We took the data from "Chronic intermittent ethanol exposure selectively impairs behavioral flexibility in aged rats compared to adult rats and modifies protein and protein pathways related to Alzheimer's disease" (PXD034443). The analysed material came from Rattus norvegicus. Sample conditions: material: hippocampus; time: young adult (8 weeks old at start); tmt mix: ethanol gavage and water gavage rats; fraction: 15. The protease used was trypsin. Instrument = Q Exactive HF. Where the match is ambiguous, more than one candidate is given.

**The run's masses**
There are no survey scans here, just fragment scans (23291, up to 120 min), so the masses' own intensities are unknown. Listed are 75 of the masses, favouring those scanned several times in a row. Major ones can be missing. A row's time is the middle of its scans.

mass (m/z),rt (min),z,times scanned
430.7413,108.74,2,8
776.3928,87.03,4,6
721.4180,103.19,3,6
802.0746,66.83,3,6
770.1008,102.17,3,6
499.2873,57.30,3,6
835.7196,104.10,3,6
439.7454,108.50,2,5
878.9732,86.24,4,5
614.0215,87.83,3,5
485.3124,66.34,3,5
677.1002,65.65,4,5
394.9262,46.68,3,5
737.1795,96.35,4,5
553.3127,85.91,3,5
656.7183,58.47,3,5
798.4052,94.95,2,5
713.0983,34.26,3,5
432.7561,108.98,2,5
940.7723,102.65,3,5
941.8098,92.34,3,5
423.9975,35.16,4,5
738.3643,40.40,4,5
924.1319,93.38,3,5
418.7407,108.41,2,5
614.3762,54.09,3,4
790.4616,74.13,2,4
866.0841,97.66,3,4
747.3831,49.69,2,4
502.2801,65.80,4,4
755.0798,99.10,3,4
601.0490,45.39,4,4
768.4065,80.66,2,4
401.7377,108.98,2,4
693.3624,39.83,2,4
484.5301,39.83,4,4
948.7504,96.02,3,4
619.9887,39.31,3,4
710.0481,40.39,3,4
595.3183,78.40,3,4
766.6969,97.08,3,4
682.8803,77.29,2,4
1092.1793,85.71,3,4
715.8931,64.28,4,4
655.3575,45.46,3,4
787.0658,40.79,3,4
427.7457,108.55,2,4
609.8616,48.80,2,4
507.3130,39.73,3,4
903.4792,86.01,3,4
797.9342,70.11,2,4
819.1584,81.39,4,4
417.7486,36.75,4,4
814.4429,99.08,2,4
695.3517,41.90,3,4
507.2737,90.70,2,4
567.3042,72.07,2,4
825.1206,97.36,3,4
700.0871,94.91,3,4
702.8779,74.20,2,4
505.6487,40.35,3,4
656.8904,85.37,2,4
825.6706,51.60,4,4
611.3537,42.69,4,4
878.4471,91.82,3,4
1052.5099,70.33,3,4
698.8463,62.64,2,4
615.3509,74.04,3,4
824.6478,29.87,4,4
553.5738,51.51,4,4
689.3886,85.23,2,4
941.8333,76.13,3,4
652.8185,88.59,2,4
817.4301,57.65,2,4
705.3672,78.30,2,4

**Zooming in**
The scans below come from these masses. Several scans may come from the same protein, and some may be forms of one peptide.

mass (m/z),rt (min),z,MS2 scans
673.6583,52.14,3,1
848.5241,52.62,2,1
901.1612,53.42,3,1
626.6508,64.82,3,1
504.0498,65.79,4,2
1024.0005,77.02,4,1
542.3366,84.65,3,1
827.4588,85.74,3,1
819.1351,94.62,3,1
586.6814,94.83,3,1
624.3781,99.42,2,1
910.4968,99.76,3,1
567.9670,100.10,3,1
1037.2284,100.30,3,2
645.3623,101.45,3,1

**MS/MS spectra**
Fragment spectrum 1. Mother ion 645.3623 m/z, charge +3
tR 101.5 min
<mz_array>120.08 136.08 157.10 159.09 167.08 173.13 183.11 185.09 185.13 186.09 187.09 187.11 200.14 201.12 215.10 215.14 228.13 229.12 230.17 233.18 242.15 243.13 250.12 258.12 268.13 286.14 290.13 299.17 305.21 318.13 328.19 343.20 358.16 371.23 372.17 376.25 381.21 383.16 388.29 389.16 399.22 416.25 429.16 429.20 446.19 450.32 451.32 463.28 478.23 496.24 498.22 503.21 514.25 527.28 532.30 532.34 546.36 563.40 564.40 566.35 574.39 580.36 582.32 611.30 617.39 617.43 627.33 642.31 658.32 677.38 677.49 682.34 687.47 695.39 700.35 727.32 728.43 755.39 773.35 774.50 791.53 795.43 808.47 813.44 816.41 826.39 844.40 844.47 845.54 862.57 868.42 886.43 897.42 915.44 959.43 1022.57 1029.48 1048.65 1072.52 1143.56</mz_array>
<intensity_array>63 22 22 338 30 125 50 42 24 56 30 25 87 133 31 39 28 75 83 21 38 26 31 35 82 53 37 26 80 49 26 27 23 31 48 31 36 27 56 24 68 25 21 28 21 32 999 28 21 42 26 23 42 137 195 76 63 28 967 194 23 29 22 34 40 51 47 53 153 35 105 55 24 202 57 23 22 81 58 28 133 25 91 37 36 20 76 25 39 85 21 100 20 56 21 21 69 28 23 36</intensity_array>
Top hit: IDPSTLQMWANILK[+304.2071]
How sure: firm
Annotated peaks: 157.10 [int(PS-CO)], 159.09 [imm(W)], 167.08 [int(PS-H2O)], 185.09 [int(PS)], 186.09 [int(AN)], 200.14 [int(NI-CO)], 201.12 [a2+], 215.14 [int(TL)], 228.13 [int(NI)], 229.12 [b2+], 242.15 [int(LQ)], 258.12 [int(WA)], 268.13 [int(PST-H2O)], 286.14 [int(PST)], 290.13 [int(MW-CO)], 299.17 [int(ANI)], 305.21 [intact tag], 318.13 [int(MW)], 343.20 [int(TLQ)], 372.17 [int(WAN)], 389.16 [int(MWA)], 399.22 [int(PSTL)], 446.19 [int(QMW)], 451.32 [y1+], 496.24 [b5-H2O+], 503.21 [int(MWAN)], 514.25 [b5+], 527.28 [int(PSTLQ)], 564.40 [y2+], 627.33 [b6+], 658.32 [int(PSTLQM)], 677.49 [y3+], 755.39 [b7+], 774.50 [y4-NH3+], 791.53 [y4+], 845.54 [y5-NH3+], 862.57 [y5+], 868.42 [b8-H2O+], 886.43 [b8+], 1048.65 [y6+], 1072.52 [b9+], 1143.56 [b10+]

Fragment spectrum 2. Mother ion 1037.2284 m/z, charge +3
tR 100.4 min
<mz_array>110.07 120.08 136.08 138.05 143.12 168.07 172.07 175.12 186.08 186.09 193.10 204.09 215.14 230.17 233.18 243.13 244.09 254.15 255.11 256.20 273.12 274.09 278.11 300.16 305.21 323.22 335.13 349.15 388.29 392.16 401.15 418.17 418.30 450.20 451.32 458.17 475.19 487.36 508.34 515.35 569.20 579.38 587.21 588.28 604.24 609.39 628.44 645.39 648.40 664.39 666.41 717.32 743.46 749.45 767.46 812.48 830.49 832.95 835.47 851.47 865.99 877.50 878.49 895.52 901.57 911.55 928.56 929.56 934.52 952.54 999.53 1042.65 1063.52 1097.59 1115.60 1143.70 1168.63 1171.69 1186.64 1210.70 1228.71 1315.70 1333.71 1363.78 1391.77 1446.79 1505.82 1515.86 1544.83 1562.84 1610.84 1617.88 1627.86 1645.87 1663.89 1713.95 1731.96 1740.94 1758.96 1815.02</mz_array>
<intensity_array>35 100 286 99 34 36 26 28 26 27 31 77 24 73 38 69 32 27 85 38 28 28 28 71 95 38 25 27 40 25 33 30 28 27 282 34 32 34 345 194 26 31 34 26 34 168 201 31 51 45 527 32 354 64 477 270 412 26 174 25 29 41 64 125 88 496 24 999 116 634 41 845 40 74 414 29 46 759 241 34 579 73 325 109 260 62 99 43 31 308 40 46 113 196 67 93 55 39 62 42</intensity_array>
Top hit: [+304.2071]-PIIDSVLEGYNGTIFAYGQTGTGK[+304.2071]
How sure: fair
Not ruled out: [+304.2071]-IPIDSVLEGYNGTIFAYGQTGTGK[+304.2071] (speculative)
Annotated peaks, assuming the first: 120.08 [imm(F)], 136.08 [imm(Y)], 172.07 [int(NG)], 186.09 [int(GQ)], 215.14 [int(TI)], 243.13 [int(LE)], 255.11 [int(NGT-H2O)], 273.12 [int(NGT)], 278.11 [int(YN)], 300.16 [int(LEG)], 305.21 [intact tag], 335.13 [int(GYN)], 349.15 [int(YGQ)], 392.16 [int(GYNG)], 450.20 [int(YGQT)], 451.32 [y1+], 487.36 [a2+], 508.34 [y2+], 515.35 [b2+], 609.39 [y3+], 628.44 [b3+], 648.40 [y4-H2O+], 666.41 [y4+], 743.46 [b4+], 749.45 [y5-H2O+], 767.46 [y5+], 812.48 [b5-H2O+], 830.49 [b5+], 877.50 [y6-H2O+], 878.49 [y6-NH3+], 895.52 [y6+], 901.57 [a6+], 911.55 [b6-H2O+], 929.56 [b6+], 934.52 [y7-H2O+], 952.54 [y7+], 1042.65 [b7+], 1097.59 [y8-H2O+], 1115.60 [y8+], 1143.70 [a8+], 1168.63 [y9-H2O+], 1171.69 [b8+], 1186.64 [y9+], 1210.70 [b9-H2O+], 1228.71 [b9+], 1315.70 [y10-H2O+], 1333.71 [y10+], 1363.78 [a10+], 1391.77 [b10+], 1446.79 [y11+], 1505.82 [b11+], 1544.83 [b12-H2O+], 1562.84 [b12+], 1645.87 [b13-H2O+], 1663.89 [b13+], 1758.96 [b14-H2O+]

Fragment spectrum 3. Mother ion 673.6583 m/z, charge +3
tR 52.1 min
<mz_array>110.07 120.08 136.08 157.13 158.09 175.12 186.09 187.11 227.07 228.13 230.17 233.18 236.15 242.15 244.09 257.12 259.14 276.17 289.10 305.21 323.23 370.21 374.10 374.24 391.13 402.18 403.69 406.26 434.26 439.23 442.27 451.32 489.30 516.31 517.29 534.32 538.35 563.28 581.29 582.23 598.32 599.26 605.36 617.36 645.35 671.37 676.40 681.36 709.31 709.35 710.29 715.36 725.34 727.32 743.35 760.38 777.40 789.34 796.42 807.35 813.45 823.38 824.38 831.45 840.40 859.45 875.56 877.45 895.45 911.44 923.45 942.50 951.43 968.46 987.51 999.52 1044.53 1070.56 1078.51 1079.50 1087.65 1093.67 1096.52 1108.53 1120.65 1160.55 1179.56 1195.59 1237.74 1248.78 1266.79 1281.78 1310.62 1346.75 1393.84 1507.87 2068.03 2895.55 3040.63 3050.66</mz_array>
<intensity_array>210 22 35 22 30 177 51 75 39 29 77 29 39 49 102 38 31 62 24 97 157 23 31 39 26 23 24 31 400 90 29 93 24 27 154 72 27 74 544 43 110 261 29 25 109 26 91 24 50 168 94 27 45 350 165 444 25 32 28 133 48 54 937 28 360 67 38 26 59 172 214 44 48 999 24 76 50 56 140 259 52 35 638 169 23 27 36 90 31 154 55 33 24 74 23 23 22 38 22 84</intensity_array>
Top hit: [+304.2071]-EM[+15.9949]QDVQGALQC[+57.0215]YTR
How sure: firm
Annotated peaks: 136.08 [imm(Y)], 158.09 [y1-NH3+], 175.12 [y1+], 186.09 [int(QG)], 228.13 [int(VQ)], 242.15 [int(LQ)], 244.09 [int(QD)], 257.12 [int(QGA)], 259.14 [y2-NH3+], 276.17 [y2+], 289.10 [int(QC[+57.0215])], 305.21 [intact tag], 370.21 [int(QGAL)], 391.13 [int(M[+15.9949]QD)], 402.18 [int(LQC[+57.0215])], 406.26 [a1+], 434.26 [b1+], 439.23 [y3+], 517.29 [b2-CH4SO+], 563.28 [b2-H2O+], 581.29 [b2+], 582.23 [y4-NH3+], 599.26 [y4+], 645.35 [b3-CH4SO+], 681.36 [a3+], 709.31 [y5-H2O+], 709.35 [b3+], 710.29 [y5-NH3+], 727.32 [y5+], 760.38 [b4-CH4SO+], 807.35 [b4-NH3+], 823.38 [y6-NH3+], 824.38 [b4+], 840.40 [y6+], 859.45 [b5-CH4SO+], 895.45 [a5+], 911.44 [y7+], 923.45 [b5+], 951.43 [y8-NH3+], 968.46 [y8+], 987.51 [b6-CH4SO+], 1044.53 [b7-CH4SO+], 1078.51 [y9-H2O+], 1079.50 [y9-NH3+], 1096.52 [y9+], 1108.53 [b7+], 1179.56 [b8+], 1195.59 [y10+], 1310.62 [y11+]

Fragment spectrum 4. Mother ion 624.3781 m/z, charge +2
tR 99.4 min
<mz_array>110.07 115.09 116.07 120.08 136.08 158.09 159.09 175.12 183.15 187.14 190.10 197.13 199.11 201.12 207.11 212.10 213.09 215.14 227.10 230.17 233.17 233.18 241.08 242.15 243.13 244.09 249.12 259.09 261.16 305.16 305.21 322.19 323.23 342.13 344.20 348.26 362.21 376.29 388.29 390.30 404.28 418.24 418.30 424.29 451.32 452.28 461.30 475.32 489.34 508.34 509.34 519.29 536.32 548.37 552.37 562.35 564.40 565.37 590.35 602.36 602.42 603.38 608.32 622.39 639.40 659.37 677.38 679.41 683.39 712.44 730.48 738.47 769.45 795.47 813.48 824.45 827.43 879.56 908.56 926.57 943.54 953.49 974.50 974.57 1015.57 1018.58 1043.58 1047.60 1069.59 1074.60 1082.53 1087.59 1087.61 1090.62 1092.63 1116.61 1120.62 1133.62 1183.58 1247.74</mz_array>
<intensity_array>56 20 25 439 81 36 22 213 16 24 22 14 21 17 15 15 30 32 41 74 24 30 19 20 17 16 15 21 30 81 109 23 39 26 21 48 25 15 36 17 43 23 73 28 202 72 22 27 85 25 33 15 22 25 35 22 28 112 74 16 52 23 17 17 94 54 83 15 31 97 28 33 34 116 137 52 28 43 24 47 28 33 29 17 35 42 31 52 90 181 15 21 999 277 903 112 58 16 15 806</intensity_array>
Top hit: [+304.2071]-FLFTLFR
How sure: firm
Annotated peaks: 120.08 [imm(F)], 158.09 [y1-NH3+], 175.12 [y1+], 305.16 [y2-NH3+], 305.21 [intact tag], 322.19 [y2+], 418.24 [y3-NH3+], 424.29 [a1+], 452.28 [b1+], 519.29 [y4-NH3+], 536.32 [y4+], 565.37 [b2+], 683.39 [y5+], 712.44 [b3+], 795.47 [b4-H2O+], 813.48 [b4+], 908.56 [b5-H2O+], 926.57 [b5+], 1247.74 [precursor+]

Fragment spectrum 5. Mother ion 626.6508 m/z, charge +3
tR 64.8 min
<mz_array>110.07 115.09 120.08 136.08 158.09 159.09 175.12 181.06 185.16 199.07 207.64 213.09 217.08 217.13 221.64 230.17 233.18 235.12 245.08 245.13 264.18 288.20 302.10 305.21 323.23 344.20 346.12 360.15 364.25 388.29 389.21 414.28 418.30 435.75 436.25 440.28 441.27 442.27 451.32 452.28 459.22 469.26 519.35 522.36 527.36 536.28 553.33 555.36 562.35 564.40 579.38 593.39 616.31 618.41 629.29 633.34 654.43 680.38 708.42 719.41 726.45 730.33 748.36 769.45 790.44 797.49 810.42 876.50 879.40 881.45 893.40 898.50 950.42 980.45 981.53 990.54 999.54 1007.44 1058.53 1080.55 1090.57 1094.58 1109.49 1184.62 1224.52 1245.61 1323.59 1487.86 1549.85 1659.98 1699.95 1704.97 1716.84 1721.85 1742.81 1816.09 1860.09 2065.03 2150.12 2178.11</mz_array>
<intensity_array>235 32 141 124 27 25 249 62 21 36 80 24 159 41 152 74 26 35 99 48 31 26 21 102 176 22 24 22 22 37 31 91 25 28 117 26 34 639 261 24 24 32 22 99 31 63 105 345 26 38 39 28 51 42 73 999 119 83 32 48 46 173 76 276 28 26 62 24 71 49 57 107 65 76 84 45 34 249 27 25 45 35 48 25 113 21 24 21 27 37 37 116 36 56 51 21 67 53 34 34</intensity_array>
Top hit: [+304.2071]-HLVDETMDPFVDR
How sure: firm
Annotated peaks: 110.07 [imm(H)], 120.08 [imm(F)], 158.09 [y1-NH3+], 175.12 [y1+], 213.09 [int(DP)], 217.08 [int(DE-CO)], 217.13 [int(PF-CO)], 221.64 [b1++], 245.08 [int(DE)], 245.13 [int(PF)], 305.21 [intact tag], 344.20 [int(PFV)], 346.12 [int(DET)], 389.21 [y3+], 414.28 [a1+], 442.27 [b1+], 459.22 [int(DPFV)], 527.36 [a2+], 536.28 [y4+], 555.36 [b2+], 616.31 [y5-NH3+], 633.34 [y5+], 654.43 [b3+], 748.36 [y6+], 769.45 [b4+], 879.40 [y7+], 898.50 [b5+], 980.45 [y8+], 981.53 [b6-H2O+], 999.54 [b6+], 1109.49 [y9+], 1224.52 [y10+], 1245.61 [b8+], 1323.59 [y11+]

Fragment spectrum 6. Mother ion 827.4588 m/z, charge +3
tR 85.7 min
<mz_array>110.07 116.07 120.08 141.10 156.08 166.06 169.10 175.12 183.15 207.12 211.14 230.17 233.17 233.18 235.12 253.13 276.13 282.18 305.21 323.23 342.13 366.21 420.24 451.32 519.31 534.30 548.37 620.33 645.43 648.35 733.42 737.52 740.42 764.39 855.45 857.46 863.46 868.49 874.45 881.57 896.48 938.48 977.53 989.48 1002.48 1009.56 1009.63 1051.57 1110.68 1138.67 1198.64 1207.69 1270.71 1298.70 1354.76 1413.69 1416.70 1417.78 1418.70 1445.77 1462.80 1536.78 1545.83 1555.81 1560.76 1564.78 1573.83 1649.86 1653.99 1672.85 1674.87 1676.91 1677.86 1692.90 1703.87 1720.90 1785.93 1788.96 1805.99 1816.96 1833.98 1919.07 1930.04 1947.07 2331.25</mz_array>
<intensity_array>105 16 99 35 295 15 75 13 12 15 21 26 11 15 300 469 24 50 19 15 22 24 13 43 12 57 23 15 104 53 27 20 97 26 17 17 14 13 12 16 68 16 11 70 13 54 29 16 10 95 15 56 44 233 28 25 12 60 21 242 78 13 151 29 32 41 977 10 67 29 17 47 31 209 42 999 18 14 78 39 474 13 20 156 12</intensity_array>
Top hit: [+304.2071]-K[+304.2071]GSQEC[+57.0215]FQFILPALPH
How sure: firm
Annotated peaks: 110.07 [imm(H)], 120.08 [imm(F)], 141.10 [int(PA-CO)], 156.08 [y1+], 169.10 [int(PA)], 183.15 [int(LP-CO)], 211.14 [int(LP)], 235.12 [y2-H2O+], 253.13 [y2+], 276.13 [int(FQ)], 282.18 [int(LPA)], 305.21 [intact tag], 366.21 [y3+], 534.30 [y5+], 737.52 [b1+], 881.57 [b3+], 1009.63 [b4+], 1110.68 [a5+], 1138.67 [b5+], 1270.71 [a6+], 1298.70 [b6+], 1417.78 [a7+], 1445.77 [b7+], 1545.83 [a8+], 1555.81 [b8-H2O+], 1573.83 [b8+], 1692.90 [a9+], 1703.87 [b9-NH3+], 1720.90 [b9+], 1805.99 [a10+], 1816.96 [b10-NH3+], 1833.98 [b10+], 1919.07 [a11+], 1930.04 [b11-NH3+], 1947.07 [b11+]

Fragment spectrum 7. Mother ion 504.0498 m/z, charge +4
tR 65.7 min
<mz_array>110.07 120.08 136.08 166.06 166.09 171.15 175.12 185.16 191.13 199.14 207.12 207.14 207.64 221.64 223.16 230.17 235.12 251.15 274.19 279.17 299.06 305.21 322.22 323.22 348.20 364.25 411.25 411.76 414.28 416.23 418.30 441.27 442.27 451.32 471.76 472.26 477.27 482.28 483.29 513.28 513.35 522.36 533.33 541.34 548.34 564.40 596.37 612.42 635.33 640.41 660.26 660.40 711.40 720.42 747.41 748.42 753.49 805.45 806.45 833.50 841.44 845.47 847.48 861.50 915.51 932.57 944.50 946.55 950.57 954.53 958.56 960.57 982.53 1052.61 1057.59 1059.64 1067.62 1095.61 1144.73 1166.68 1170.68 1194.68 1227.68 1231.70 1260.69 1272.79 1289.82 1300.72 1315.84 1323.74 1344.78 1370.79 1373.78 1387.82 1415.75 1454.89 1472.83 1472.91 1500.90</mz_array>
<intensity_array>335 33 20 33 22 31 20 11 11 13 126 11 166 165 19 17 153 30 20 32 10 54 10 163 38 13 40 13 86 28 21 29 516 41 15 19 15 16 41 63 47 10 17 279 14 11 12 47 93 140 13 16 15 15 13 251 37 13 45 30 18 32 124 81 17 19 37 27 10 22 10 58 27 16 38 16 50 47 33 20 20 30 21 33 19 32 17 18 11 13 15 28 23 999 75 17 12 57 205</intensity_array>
Top hit: unidentified

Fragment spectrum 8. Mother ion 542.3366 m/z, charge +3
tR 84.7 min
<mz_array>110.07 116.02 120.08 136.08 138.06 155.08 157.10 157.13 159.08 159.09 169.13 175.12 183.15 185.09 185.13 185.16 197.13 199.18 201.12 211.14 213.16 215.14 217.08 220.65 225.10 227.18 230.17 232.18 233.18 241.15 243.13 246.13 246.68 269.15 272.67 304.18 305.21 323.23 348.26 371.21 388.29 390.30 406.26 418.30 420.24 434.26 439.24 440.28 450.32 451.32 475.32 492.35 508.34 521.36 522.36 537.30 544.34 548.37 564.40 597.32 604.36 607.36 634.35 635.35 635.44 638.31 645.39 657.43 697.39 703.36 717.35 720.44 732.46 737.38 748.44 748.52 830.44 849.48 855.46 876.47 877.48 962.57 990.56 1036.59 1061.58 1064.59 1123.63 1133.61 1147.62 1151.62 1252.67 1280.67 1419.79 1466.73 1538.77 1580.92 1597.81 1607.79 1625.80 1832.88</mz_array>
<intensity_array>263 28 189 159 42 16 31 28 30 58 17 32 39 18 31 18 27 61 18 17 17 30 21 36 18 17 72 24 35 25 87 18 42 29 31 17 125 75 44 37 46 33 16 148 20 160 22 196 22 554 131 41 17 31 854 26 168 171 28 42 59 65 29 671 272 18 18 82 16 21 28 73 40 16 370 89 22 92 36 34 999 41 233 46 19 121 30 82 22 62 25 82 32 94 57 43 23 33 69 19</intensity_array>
Top hit: [+304.2071]-LGC[+57.0215]LELIAK[+304.2071]
How sure: firm
Annotated peaks: 157.13 [int(IA-CO)], 185.13 [int(IA)], 199.18 [int(LI-CO)], 215.14 [int(LE-CO)], 227.18 [int(LI)], 243.13 [int(LE)], 305.21 [intact tag], 390.30 [a1+], 418.30 [b1+], 451.32 [y1+], 475.32 [b2+], 522.36 [y2+], 607.36 [a3+], 635.35 [b3+], 635.44 [y3+], 720.44 [a4+], 748.44 [b4+], 748.52 [y4+], 849.48 [a5+], 877.48 [b5+], 962.57 [a6+], 990.56 [b6+]

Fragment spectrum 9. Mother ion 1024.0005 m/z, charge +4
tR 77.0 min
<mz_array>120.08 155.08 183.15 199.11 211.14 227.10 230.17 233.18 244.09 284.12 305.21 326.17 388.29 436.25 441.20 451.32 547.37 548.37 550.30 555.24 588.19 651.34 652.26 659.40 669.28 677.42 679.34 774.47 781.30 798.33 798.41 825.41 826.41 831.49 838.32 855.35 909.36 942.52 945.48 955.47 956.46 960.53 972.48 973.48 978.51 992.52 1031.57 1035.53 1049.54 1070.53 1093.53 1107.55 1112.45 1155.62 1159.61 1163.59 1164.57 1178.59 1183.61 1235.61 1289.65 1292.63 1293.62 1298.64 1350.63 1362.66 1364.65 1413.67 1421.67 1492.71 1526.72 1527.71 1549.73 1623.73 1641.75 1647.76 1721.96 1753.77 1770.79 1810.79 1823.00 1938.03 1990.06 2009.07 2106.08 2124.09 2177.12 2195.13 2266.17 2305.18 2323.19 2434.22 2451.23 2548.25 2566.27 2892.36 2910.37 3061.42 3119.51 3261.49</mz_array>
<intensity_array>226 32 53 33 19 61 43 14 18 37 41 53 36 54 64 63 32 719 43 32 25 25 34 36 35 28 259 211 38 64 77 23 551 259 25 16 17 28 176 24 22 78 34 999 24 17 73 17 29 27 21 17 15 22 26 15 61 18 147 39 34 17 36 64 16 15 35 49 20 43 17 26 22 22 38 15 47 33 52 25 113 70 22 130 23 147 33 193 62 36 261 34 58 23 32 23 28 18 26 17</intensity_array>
Top hit: [+304.2071]-MNEFFPIDDNNEGAADADTK[+304.2071]EEAEGPEPK[+304.2071]
How sure: firm
Annotated peaks: 120.08 [imm(F)], 155.08 [int(GP)], 183.15 [int(PI-CO)], 199.11 [int(PE-CO)], 211.14 [int(PI)], 227.10 [int(PE)], 244.09 [int(NE)], 284.12 [int(EGP)], 305.21 [intact tag], 326.17 [int(PID)], 436.25 [b1+], 441.20 [int(PIDD)], 451.32 [y1+], 548.37 [y2+], 550.30 [b2+], 555.24 [int(PIDDN)], 651.34 [a3+], 659.40 [y3-H2O+], 669.28 [int(PIDDNN)], 677.42 [y3+], 679.34 [b3+], 774.47 [y4+], 798.41 [a4+], 826.41 [b4+], 831.49 [y5+], 942.52 [y6-H2O+], 945.48 [a5+], 955.47 [b5-H2O+], 956.46 [b5-NH3+], 960.53 [y6+], 973.48 [b5+], 1031.57 [y7+], 1070.53 [b6+], 1155.62 [a7+], 1183.61 [b7+], 1289.65 [y9+], 1298.64 [b8+], 1413.67 [b9+], 1527.71 [b10+], 1623.73 [b11-H2O+], 1641.75 [b11+], 1721.96 [y10+], 1753.77 [b12-NH3+], 1770.79 [b12+], 1810.79 [b13-NH3+], 1823.00 [y11+], 1938.03 [y12+], 2009.07 [y13+], 2106.08 [y14-H2O+], 2124.09 [y14+], 2177.12 [y15-H2O+], 2195.13 [y15+], 2266.17 [y16+], 2305.18 [y17-H2O+], 2323.19 [y17+], 2434.22 [y18-H2O+], 2548.25 [y19-H2O+], 2566.27 [y19+], 2892.36 [y22-H2O+], 2910.37 [y22+]

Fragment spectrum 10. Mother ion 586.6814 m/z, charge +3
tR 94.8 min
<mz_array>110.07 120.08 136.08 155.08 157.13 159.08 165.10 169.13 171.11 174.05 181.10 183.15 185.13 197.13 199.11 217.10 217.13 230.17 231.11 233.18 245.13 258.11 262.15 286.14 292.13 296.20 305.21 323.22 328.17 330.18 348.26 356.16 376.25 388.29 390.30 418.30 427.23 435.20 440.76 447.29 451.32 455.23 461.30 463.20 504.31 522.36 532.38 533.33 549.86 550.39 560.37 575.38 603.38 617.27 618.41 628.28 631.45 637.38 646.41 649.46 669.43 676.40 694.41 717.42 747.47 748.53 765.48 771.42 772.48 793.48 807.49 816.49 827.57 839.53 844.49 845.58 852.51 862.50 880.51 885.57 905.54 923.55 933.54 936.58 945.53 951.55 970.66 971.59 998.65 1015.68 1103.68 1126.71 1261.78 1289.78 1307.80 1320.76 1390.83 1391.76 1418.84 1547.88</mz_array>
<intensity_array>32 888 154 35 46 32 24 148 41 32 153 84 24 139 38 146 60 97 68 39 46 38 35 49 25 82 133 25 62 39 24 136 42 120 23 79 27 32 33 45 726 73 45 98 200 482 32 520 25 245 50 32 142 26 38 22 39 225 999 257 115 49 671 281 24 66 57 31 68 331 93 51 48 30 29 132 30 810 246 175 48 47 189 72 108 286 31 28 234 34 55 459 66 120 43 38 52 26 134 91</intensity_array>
Top hit: [+304.2071]-LDLFSALGDAK[+304.2071]
How sure: firm
Annotated peaks: 120.08 [imm(F)], 157.13 [int(AL-CO)], 159.08 [int(SA)], 171.11 [int(LG)], 185.13 [int(AL)], 286.14 [int(LGD)], 305.21 [intact tag], 390.30 [a1+], 418.30 [b1+], 451.32 [y1+], 522.36 [y2+], 533.33 [b2+], 618.41 [a3+], 637.38 [y3+], 646.41 [b3+], 676.40 [y4-H2O+], 694.41 [y4+], 765.48 [a4+], 793.48 [b4+], 807.49 [y5+], 852.51 [a5+], 862.50 [b5-H2O+], 880.51 [b5+], 923.55 [a6+], 933.54 [b6-H2O+], 951.55 [b6+]

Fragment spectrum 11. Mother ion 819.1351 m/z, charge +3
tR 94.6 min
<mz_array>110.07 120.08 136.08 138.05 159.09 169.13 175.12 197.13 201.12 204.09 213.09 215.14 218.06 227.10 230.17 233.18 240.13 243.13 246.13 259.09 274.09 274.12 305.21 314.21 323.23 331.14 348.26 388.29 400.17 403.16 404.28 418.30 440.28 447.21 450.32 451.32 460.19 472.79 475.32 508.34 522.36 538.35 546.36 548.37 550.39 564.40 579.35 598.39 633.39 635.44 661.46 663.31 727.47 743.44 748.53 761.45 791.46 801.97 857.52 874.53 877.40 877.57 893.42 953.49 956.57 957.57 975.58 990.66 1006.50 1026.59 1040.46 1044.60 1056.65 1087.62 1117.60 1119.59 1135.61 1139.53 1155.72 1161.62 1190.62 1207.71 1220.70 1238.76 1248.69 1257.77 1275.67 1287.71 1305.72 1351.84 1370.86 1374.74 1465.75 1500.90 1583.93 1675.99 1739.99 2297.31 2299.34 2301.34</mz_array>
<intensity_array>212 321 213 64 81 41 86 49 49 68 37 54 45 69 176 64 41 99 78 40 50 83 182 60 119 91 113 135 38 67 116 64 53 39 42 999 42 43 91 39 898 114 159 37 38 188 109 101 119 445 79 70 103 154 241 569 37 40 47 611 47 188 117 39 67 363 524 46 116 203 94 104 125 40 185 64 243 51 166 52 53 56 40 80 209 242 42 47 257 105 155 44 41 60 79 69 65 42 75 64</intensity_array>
Relative to scan 8, the neutral mass is about 830.40 Da heavier. The peaks in common include that scan's y1+, y2+, y3+ and y4+. Moved by the same mass: scan 8's b1+ to 1248.69 (b9+ here), b2+ to 1305.72 (b10+ here), b3+ to 1465.75 (b11+ here).
Top hit: [+304.2071]-VAASQLTC[+57.0215]LGC[+57.0215]LELIAK[+304.2071]
How sure: firm
Annotated peaks: 197.13 [int(LT-H2O)], 215.14 [int(LT)], 218.06 [int(GC[+57.0215])], 243.13 [int(LE)], 246.13 [int(C[+57.0215]L-CO)], 274.12 [int(C[+57.0215]L)], 305.21 [intact tag], 331.14 [int(C[+57.0215]LG)], 403.16 [int(C[+57.0215]LE)], 404.28 [b1+], 451.32 [y1+], 460.19 [int(GC[+57.0215]LE)], 475.32 [b2+], 522.36 [y2+], 546.36 [b3+], 633.39 [b4+], 635.44 [y3+], 743.44 [b5-H2O+], 748.53 [y4+], 761.45 [b5+], 874.53 [b6+], 877.57 [y5+], 957.57 [b7-H2O+], 975.58 [b7+], 990.66 [y6+], 1117.60 [b8-H2O+], 1135.61 [b8+], 1207.71 [y8+], 1220.70 [a9+], 1248.69 [b9+], 1287.71 [b10-H2O+], 1305.72 [b10+], 1465.75 [b11+]

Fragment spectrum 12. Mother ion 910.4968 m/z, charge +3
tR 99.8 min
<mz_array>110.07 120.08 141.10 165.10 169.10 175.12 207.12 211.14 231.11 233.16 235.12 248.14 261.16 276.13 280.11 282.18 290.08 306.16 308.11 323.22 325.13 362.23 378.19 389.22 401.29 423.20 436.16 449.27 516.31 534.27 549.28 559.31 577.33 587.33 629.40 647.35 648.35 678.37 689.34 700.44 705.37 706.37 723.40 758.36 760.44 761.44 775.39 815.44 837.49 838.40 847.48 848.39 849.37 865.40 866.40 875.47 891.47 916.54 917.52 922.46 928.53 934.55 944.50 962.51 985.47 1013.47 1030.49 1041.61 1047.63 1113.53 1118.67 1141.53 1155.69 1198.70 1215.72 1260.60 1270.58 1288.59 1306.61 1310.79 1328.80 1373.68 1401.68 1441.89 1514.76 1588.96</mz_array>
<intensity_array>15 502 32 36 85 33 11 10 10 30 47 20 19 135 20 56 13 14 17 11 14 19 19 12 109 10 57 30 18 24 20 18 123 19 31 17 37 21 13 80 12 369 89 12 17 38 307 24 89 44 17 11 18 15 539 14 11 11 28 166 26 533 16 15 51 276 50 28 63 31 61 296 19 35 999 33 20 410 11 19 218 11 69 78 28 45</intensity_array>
Top hit: [+304.2071]-GSQEC[+57.0215]FQFILPALPHAIDLLR
How sure: firm
Annotated peaks: 110.07 [imm(H)], 120.08 [imm(F)], 141.10 [int(PA-CO)], 169.10 [int(PA)], 175.12 [y1+], 207.12 [int(PH-CO)], 211.14 [int(LP)], 233.16 [int(FI-CO)], 235.12 [int(PH)], 248.14 [int(FQ-CO)], 261.16 [int(FI)], 276.13 [int(FQ)], 280.11 [int(C[+57.0215]F-CO)], 282.18 [int(LPA)], 290.08 [int(EC[+57.0215])], 306.16 [int(PHA)], 308.11 [int(C[+57.0215]F)], 362.23 [b1+], 389.22 [int(QFI)], 401.29 [y3+], 423.20 [int(FQF)], 436.16 [int(C[+57.0215]FQ)], 449.27 [b2+], 516.31 [y4+], 534.27 [int(PHAID)], 559.31 [b3-H2O+], 577.33 [b3+], 587.33 [int(PALPHA)], 629.40 [y5+], 647.35 [int(PHAIDL)], 678.37 [a4+], 689.34 [b4-NH3+], 700.44 [y6+], 706.37 [b4+], 837.49 [y7+], 838.40 [a5+], 848.39 [b5-H2O+], 849.37 [b5-NH3+], 866.40 [b5+], 916.54 [y8-H2O+], 917.52 [y8-NH3+], 934.55 [y8+], 985.47 [a6+], 1013.47 [b6+], 1047.63 [y9+], 1113.53 [a7+], 1118.67 [y10+], 1141.53 [b7+], 1198.70 [y11-NH3+], 1215.72 [y11+], 1260.60 [a8+], 1270.58 [b8-H2O+], 1288.59 [b8+], 1310.79 [y12-H2O+], 1328.80 [y12+], 1373.68 [a9+], 1401.68 [b9+], 1441.89 [y13+], 1514.76 [b10+], 1588.96 [y14+]

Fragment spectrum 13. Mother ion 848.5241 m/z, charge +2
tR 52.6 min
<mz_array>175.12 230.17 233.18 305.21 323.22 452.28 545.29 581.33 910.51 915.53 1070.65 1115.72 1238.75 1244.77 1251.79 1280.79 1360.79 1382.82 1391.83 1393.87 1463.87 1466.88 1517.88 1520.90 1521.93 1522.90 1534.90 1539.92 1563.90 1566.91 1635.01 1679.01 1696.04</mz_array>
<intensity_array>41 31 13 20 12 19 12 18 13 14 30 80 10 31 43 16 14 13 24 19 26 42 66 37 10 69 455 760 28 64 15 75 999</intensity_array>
Top hit: [+304.2071]-FEGK[+304.2071]PLLQR
How sure: good
Annotated peaks: 175.12 [y1+], 305.21 [intact tag], 452.28 [b1+], 581.33 [b2+], 1070.65 [b4+], 1115.72 [y7+], 1244.77 [y8+], 1280.79 [b6+], 1393.87 [b7+], 1521.93 [b8+], 1696.04 [precursor+]

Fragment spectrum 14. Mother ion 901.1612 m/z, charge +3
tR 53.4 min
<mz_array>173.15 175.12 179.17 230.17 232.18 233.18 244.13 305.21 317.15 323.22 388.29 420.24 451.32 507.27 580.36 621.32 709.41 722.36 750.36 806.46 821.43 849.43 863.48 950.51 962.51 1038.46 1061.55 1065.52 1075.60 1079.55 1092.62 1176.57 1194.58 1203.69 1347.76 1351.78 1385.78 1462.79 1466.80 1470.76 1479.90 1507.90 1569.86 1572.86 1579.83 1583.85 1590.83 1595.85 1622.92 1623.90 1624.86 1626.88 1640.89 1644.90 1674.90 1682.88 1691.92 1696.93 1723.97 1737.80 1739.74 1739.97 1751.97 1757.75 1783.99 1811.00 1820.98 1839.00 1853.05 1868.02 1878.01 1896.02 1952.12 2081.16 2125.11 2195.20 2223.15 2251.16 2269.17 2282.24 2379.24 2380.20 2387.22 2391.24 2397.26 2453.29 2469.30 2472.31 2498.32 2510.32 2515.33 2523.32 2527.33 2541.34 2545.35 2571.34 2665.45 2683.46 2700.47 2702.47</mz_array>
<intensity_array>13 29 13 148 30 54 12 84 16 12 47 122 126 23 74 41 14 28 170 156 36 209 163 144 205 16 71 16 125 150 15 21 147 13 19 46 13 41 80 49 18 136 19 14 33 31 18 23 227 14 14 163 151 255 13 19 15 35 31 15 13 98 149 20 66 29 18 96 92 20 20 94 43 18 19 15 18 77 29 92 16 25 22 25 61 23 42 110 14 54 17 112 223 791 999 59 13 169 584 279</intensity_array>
Top hit: [+304.2071]-DSNEVLLK[+304.2071]DESGPEEK[+304.2071]
How sure: firm
Annotated peaks: 305.21 [intact tag], 420.24 [b1+], 451.32 [y1+], 507.27 [b2+], 580.36 [y2+], 621.32 [b3+], 709.41 [y3+], 722.36 [a4+], 750.36 [b4+], 806.46 [y4+], 821.43 [a5+], 849.43 [b5+], 863.48 [y5+], 950.51 [y6+], 962.51 [b6+], 1075.60 [b7+], 1079.55 [y7+], 1176.57 [y8-H2O+], 1194.58 [y8+], 1479.90 [a8+], 1507.90 [b8+], 1622.92 [b9+], 1626.88 [y9+], 1723.97 [a10+], 1739.97 [y10+], 1751.97 [b10+], 1811.00 [a11+], 1820.98 [b11-H2O+], 1839.00 [b11+], 1853.05 [y11+], 1868.02 [a12+], 1878.01 [b12-H2O+], 1896.02 [b12+], 1952.12 [y12+], 2081.16 [y13+], 2195.20 [y14+], 2223.15 [a15+], 2251.16 [b15+], 2282.24 [y15+]

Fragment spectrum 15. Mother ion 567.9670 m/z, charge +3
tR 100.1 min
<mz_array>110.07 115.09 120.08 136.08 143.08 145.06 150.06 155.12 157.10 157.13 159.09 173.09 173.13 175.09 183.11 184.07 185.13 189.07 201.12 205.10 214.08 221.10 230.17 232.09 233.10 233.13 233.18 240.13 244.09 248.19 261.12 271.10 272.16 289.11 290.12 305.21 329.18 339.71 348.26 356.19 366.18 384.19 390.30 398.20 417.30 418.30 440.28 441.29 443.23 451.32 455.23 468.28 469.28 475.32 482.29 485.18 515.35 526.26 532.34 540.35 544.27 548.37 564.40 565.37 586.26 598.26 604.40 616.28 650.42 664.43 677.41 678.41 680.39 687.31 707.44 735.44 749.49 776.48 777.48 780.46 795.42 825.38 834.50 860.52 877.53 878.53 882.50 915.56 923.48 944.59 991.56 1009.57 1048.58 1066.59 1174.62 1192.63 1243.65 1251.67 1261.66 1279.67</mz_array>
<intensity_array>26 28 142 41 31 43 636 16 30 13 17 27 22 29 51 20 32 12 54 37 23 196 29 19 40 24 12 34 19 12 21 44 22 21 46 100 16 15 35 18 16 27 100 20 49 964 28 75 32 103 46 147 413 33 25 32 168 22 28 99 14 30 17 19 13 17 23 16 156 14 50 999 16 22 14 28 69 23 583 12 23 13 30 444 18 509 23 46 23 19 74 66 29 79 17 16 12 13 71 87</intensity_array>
Top hit: [+304.2071]-LPYVTMGSGSLAAM
How sure: firm
Annotated peaks: 115.09 [int(AA-CO)], 136.08 [imm(Y)], 143.08 [int(AA)], 145.06 [int(GS)], 150.06 [y1+], 157.13 [int(LA-CO)], 173.13 [int(VT-CO)], 183.11 [int(VT-H2O)], 185.13 [int(LA)], 189.07 [int(MG)], 201.12 [int(VT)], 205.10 [int(TM-CO)], 214.08 [int(SGS-H2O)], 221.10 [y2+], 232.09 [int(SGS)], 233.10 [int(TM)], 233.13 [int(PY-CO)], 261.12 [int(PY)], 272.16 [int(SLA)], 289.11 [int(GSGS)], 290.12 [int(TMG)], 305.21 [intact tag], 329.18 [int(GSLA)], 390.30 [a1+], 418.30 [b1+], 515.35 [b2+], 650.42 [a3+], 678.41 [b3+], 749.49 [a4+], 777.48 [b4+], 860.52 [b5-H2O+], 878.53 [b5+], 991.56 [b6-H2O+], 1009.57 [b6+], 1048.58 [b7-H2O+], 1066.59 [b7+], 1192.63 [b9-H2O+], 1279.67 [b10-H2O+]

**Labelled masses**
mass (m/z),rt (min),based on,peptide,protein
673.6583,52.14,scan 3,[+304.2071]-EM[+15.9949]QDVQGALQC[+57.0215]YTR,Ogt
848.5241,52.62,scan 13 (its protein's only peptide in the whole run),[+304.2071]-FEGK[+304.2071]PLLQR,BolA family member 2 (A0A8I6B1N2) (rests on one peptide)
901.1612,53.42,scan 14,[+304.2071]-DSNEVLLK[+304.2071]DESGPEEK[+304.2071],Macrod2
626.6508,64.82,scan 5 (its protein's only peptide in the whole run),[+304.2071]-HLVDETMDPFVDR,Nup188 (rests on one peptide)
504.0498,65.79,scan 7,unknown,-
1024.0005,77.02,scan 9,[+304.2071]-MNEFFPIDDNNEGAADADTK[+304.2071]EEAEGPEPK[+304.2071],Macrod2
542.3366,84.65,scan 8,[+304.2071]-LGC[+57.0215]LELIAK[+304.2071],Ogt
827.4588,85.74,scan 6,[+304.2071]-K[+304.2071]GSQEC[+57.0215]FQFILPALPH,Gphn
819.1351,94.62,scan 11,[+304.2071]-VAASQLTC[+57.0215]LGC[+57.0215]LELIAK[+304.2071],Ogt
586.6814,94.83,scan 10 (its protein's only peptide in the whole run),[+304.2071]-LDLFSALGDAK[+304.2071],Maco1 (rests on one peptide)
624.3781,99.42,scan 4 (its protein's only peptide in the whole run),[+304.2071]-FLFTLFR,Ralgapa2 (rests on one peptide)
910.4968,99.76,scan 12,[+304.2071]-GSQEC[+57.0215]FQFILPALPHAIDLLR,Gphn
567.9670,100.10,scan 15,[+304.2071]-LPYVTMGSGSLAAM,Psmb7
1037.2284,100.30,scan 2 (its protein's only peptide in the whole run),[+304.2071]-PIIDSVLEGYNGTIFAYGQTGTGK[+304.2071] (uncertain),"Kif3a, if the peptide is right (rests on one peptide)"
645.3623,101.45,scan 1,IDPSTLQMWANILK[+304.2071],a variant or close relative of Ogt

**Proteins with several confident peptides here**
- Scans 1, 3, 8 and 11: 4 peptides of UDP-N-acetylglucosamine--peptide N-acetylglucosaminyltransferase 110 kDa subunit (Ogt, P56558) or of its close relatives.
- Scans 6 and 12: 2 peptides of Gephyrin (Gphn, Q03555). These scans cover residues 162-183 of its 768 residues.
- Scans 9 and 14: 2 peptides of Mono-ADP ribosylhydrolase 2 (Macrod2, A0A8I5ZYG2). These scans cover residues 236-264 and 283-298 of its 481 residues.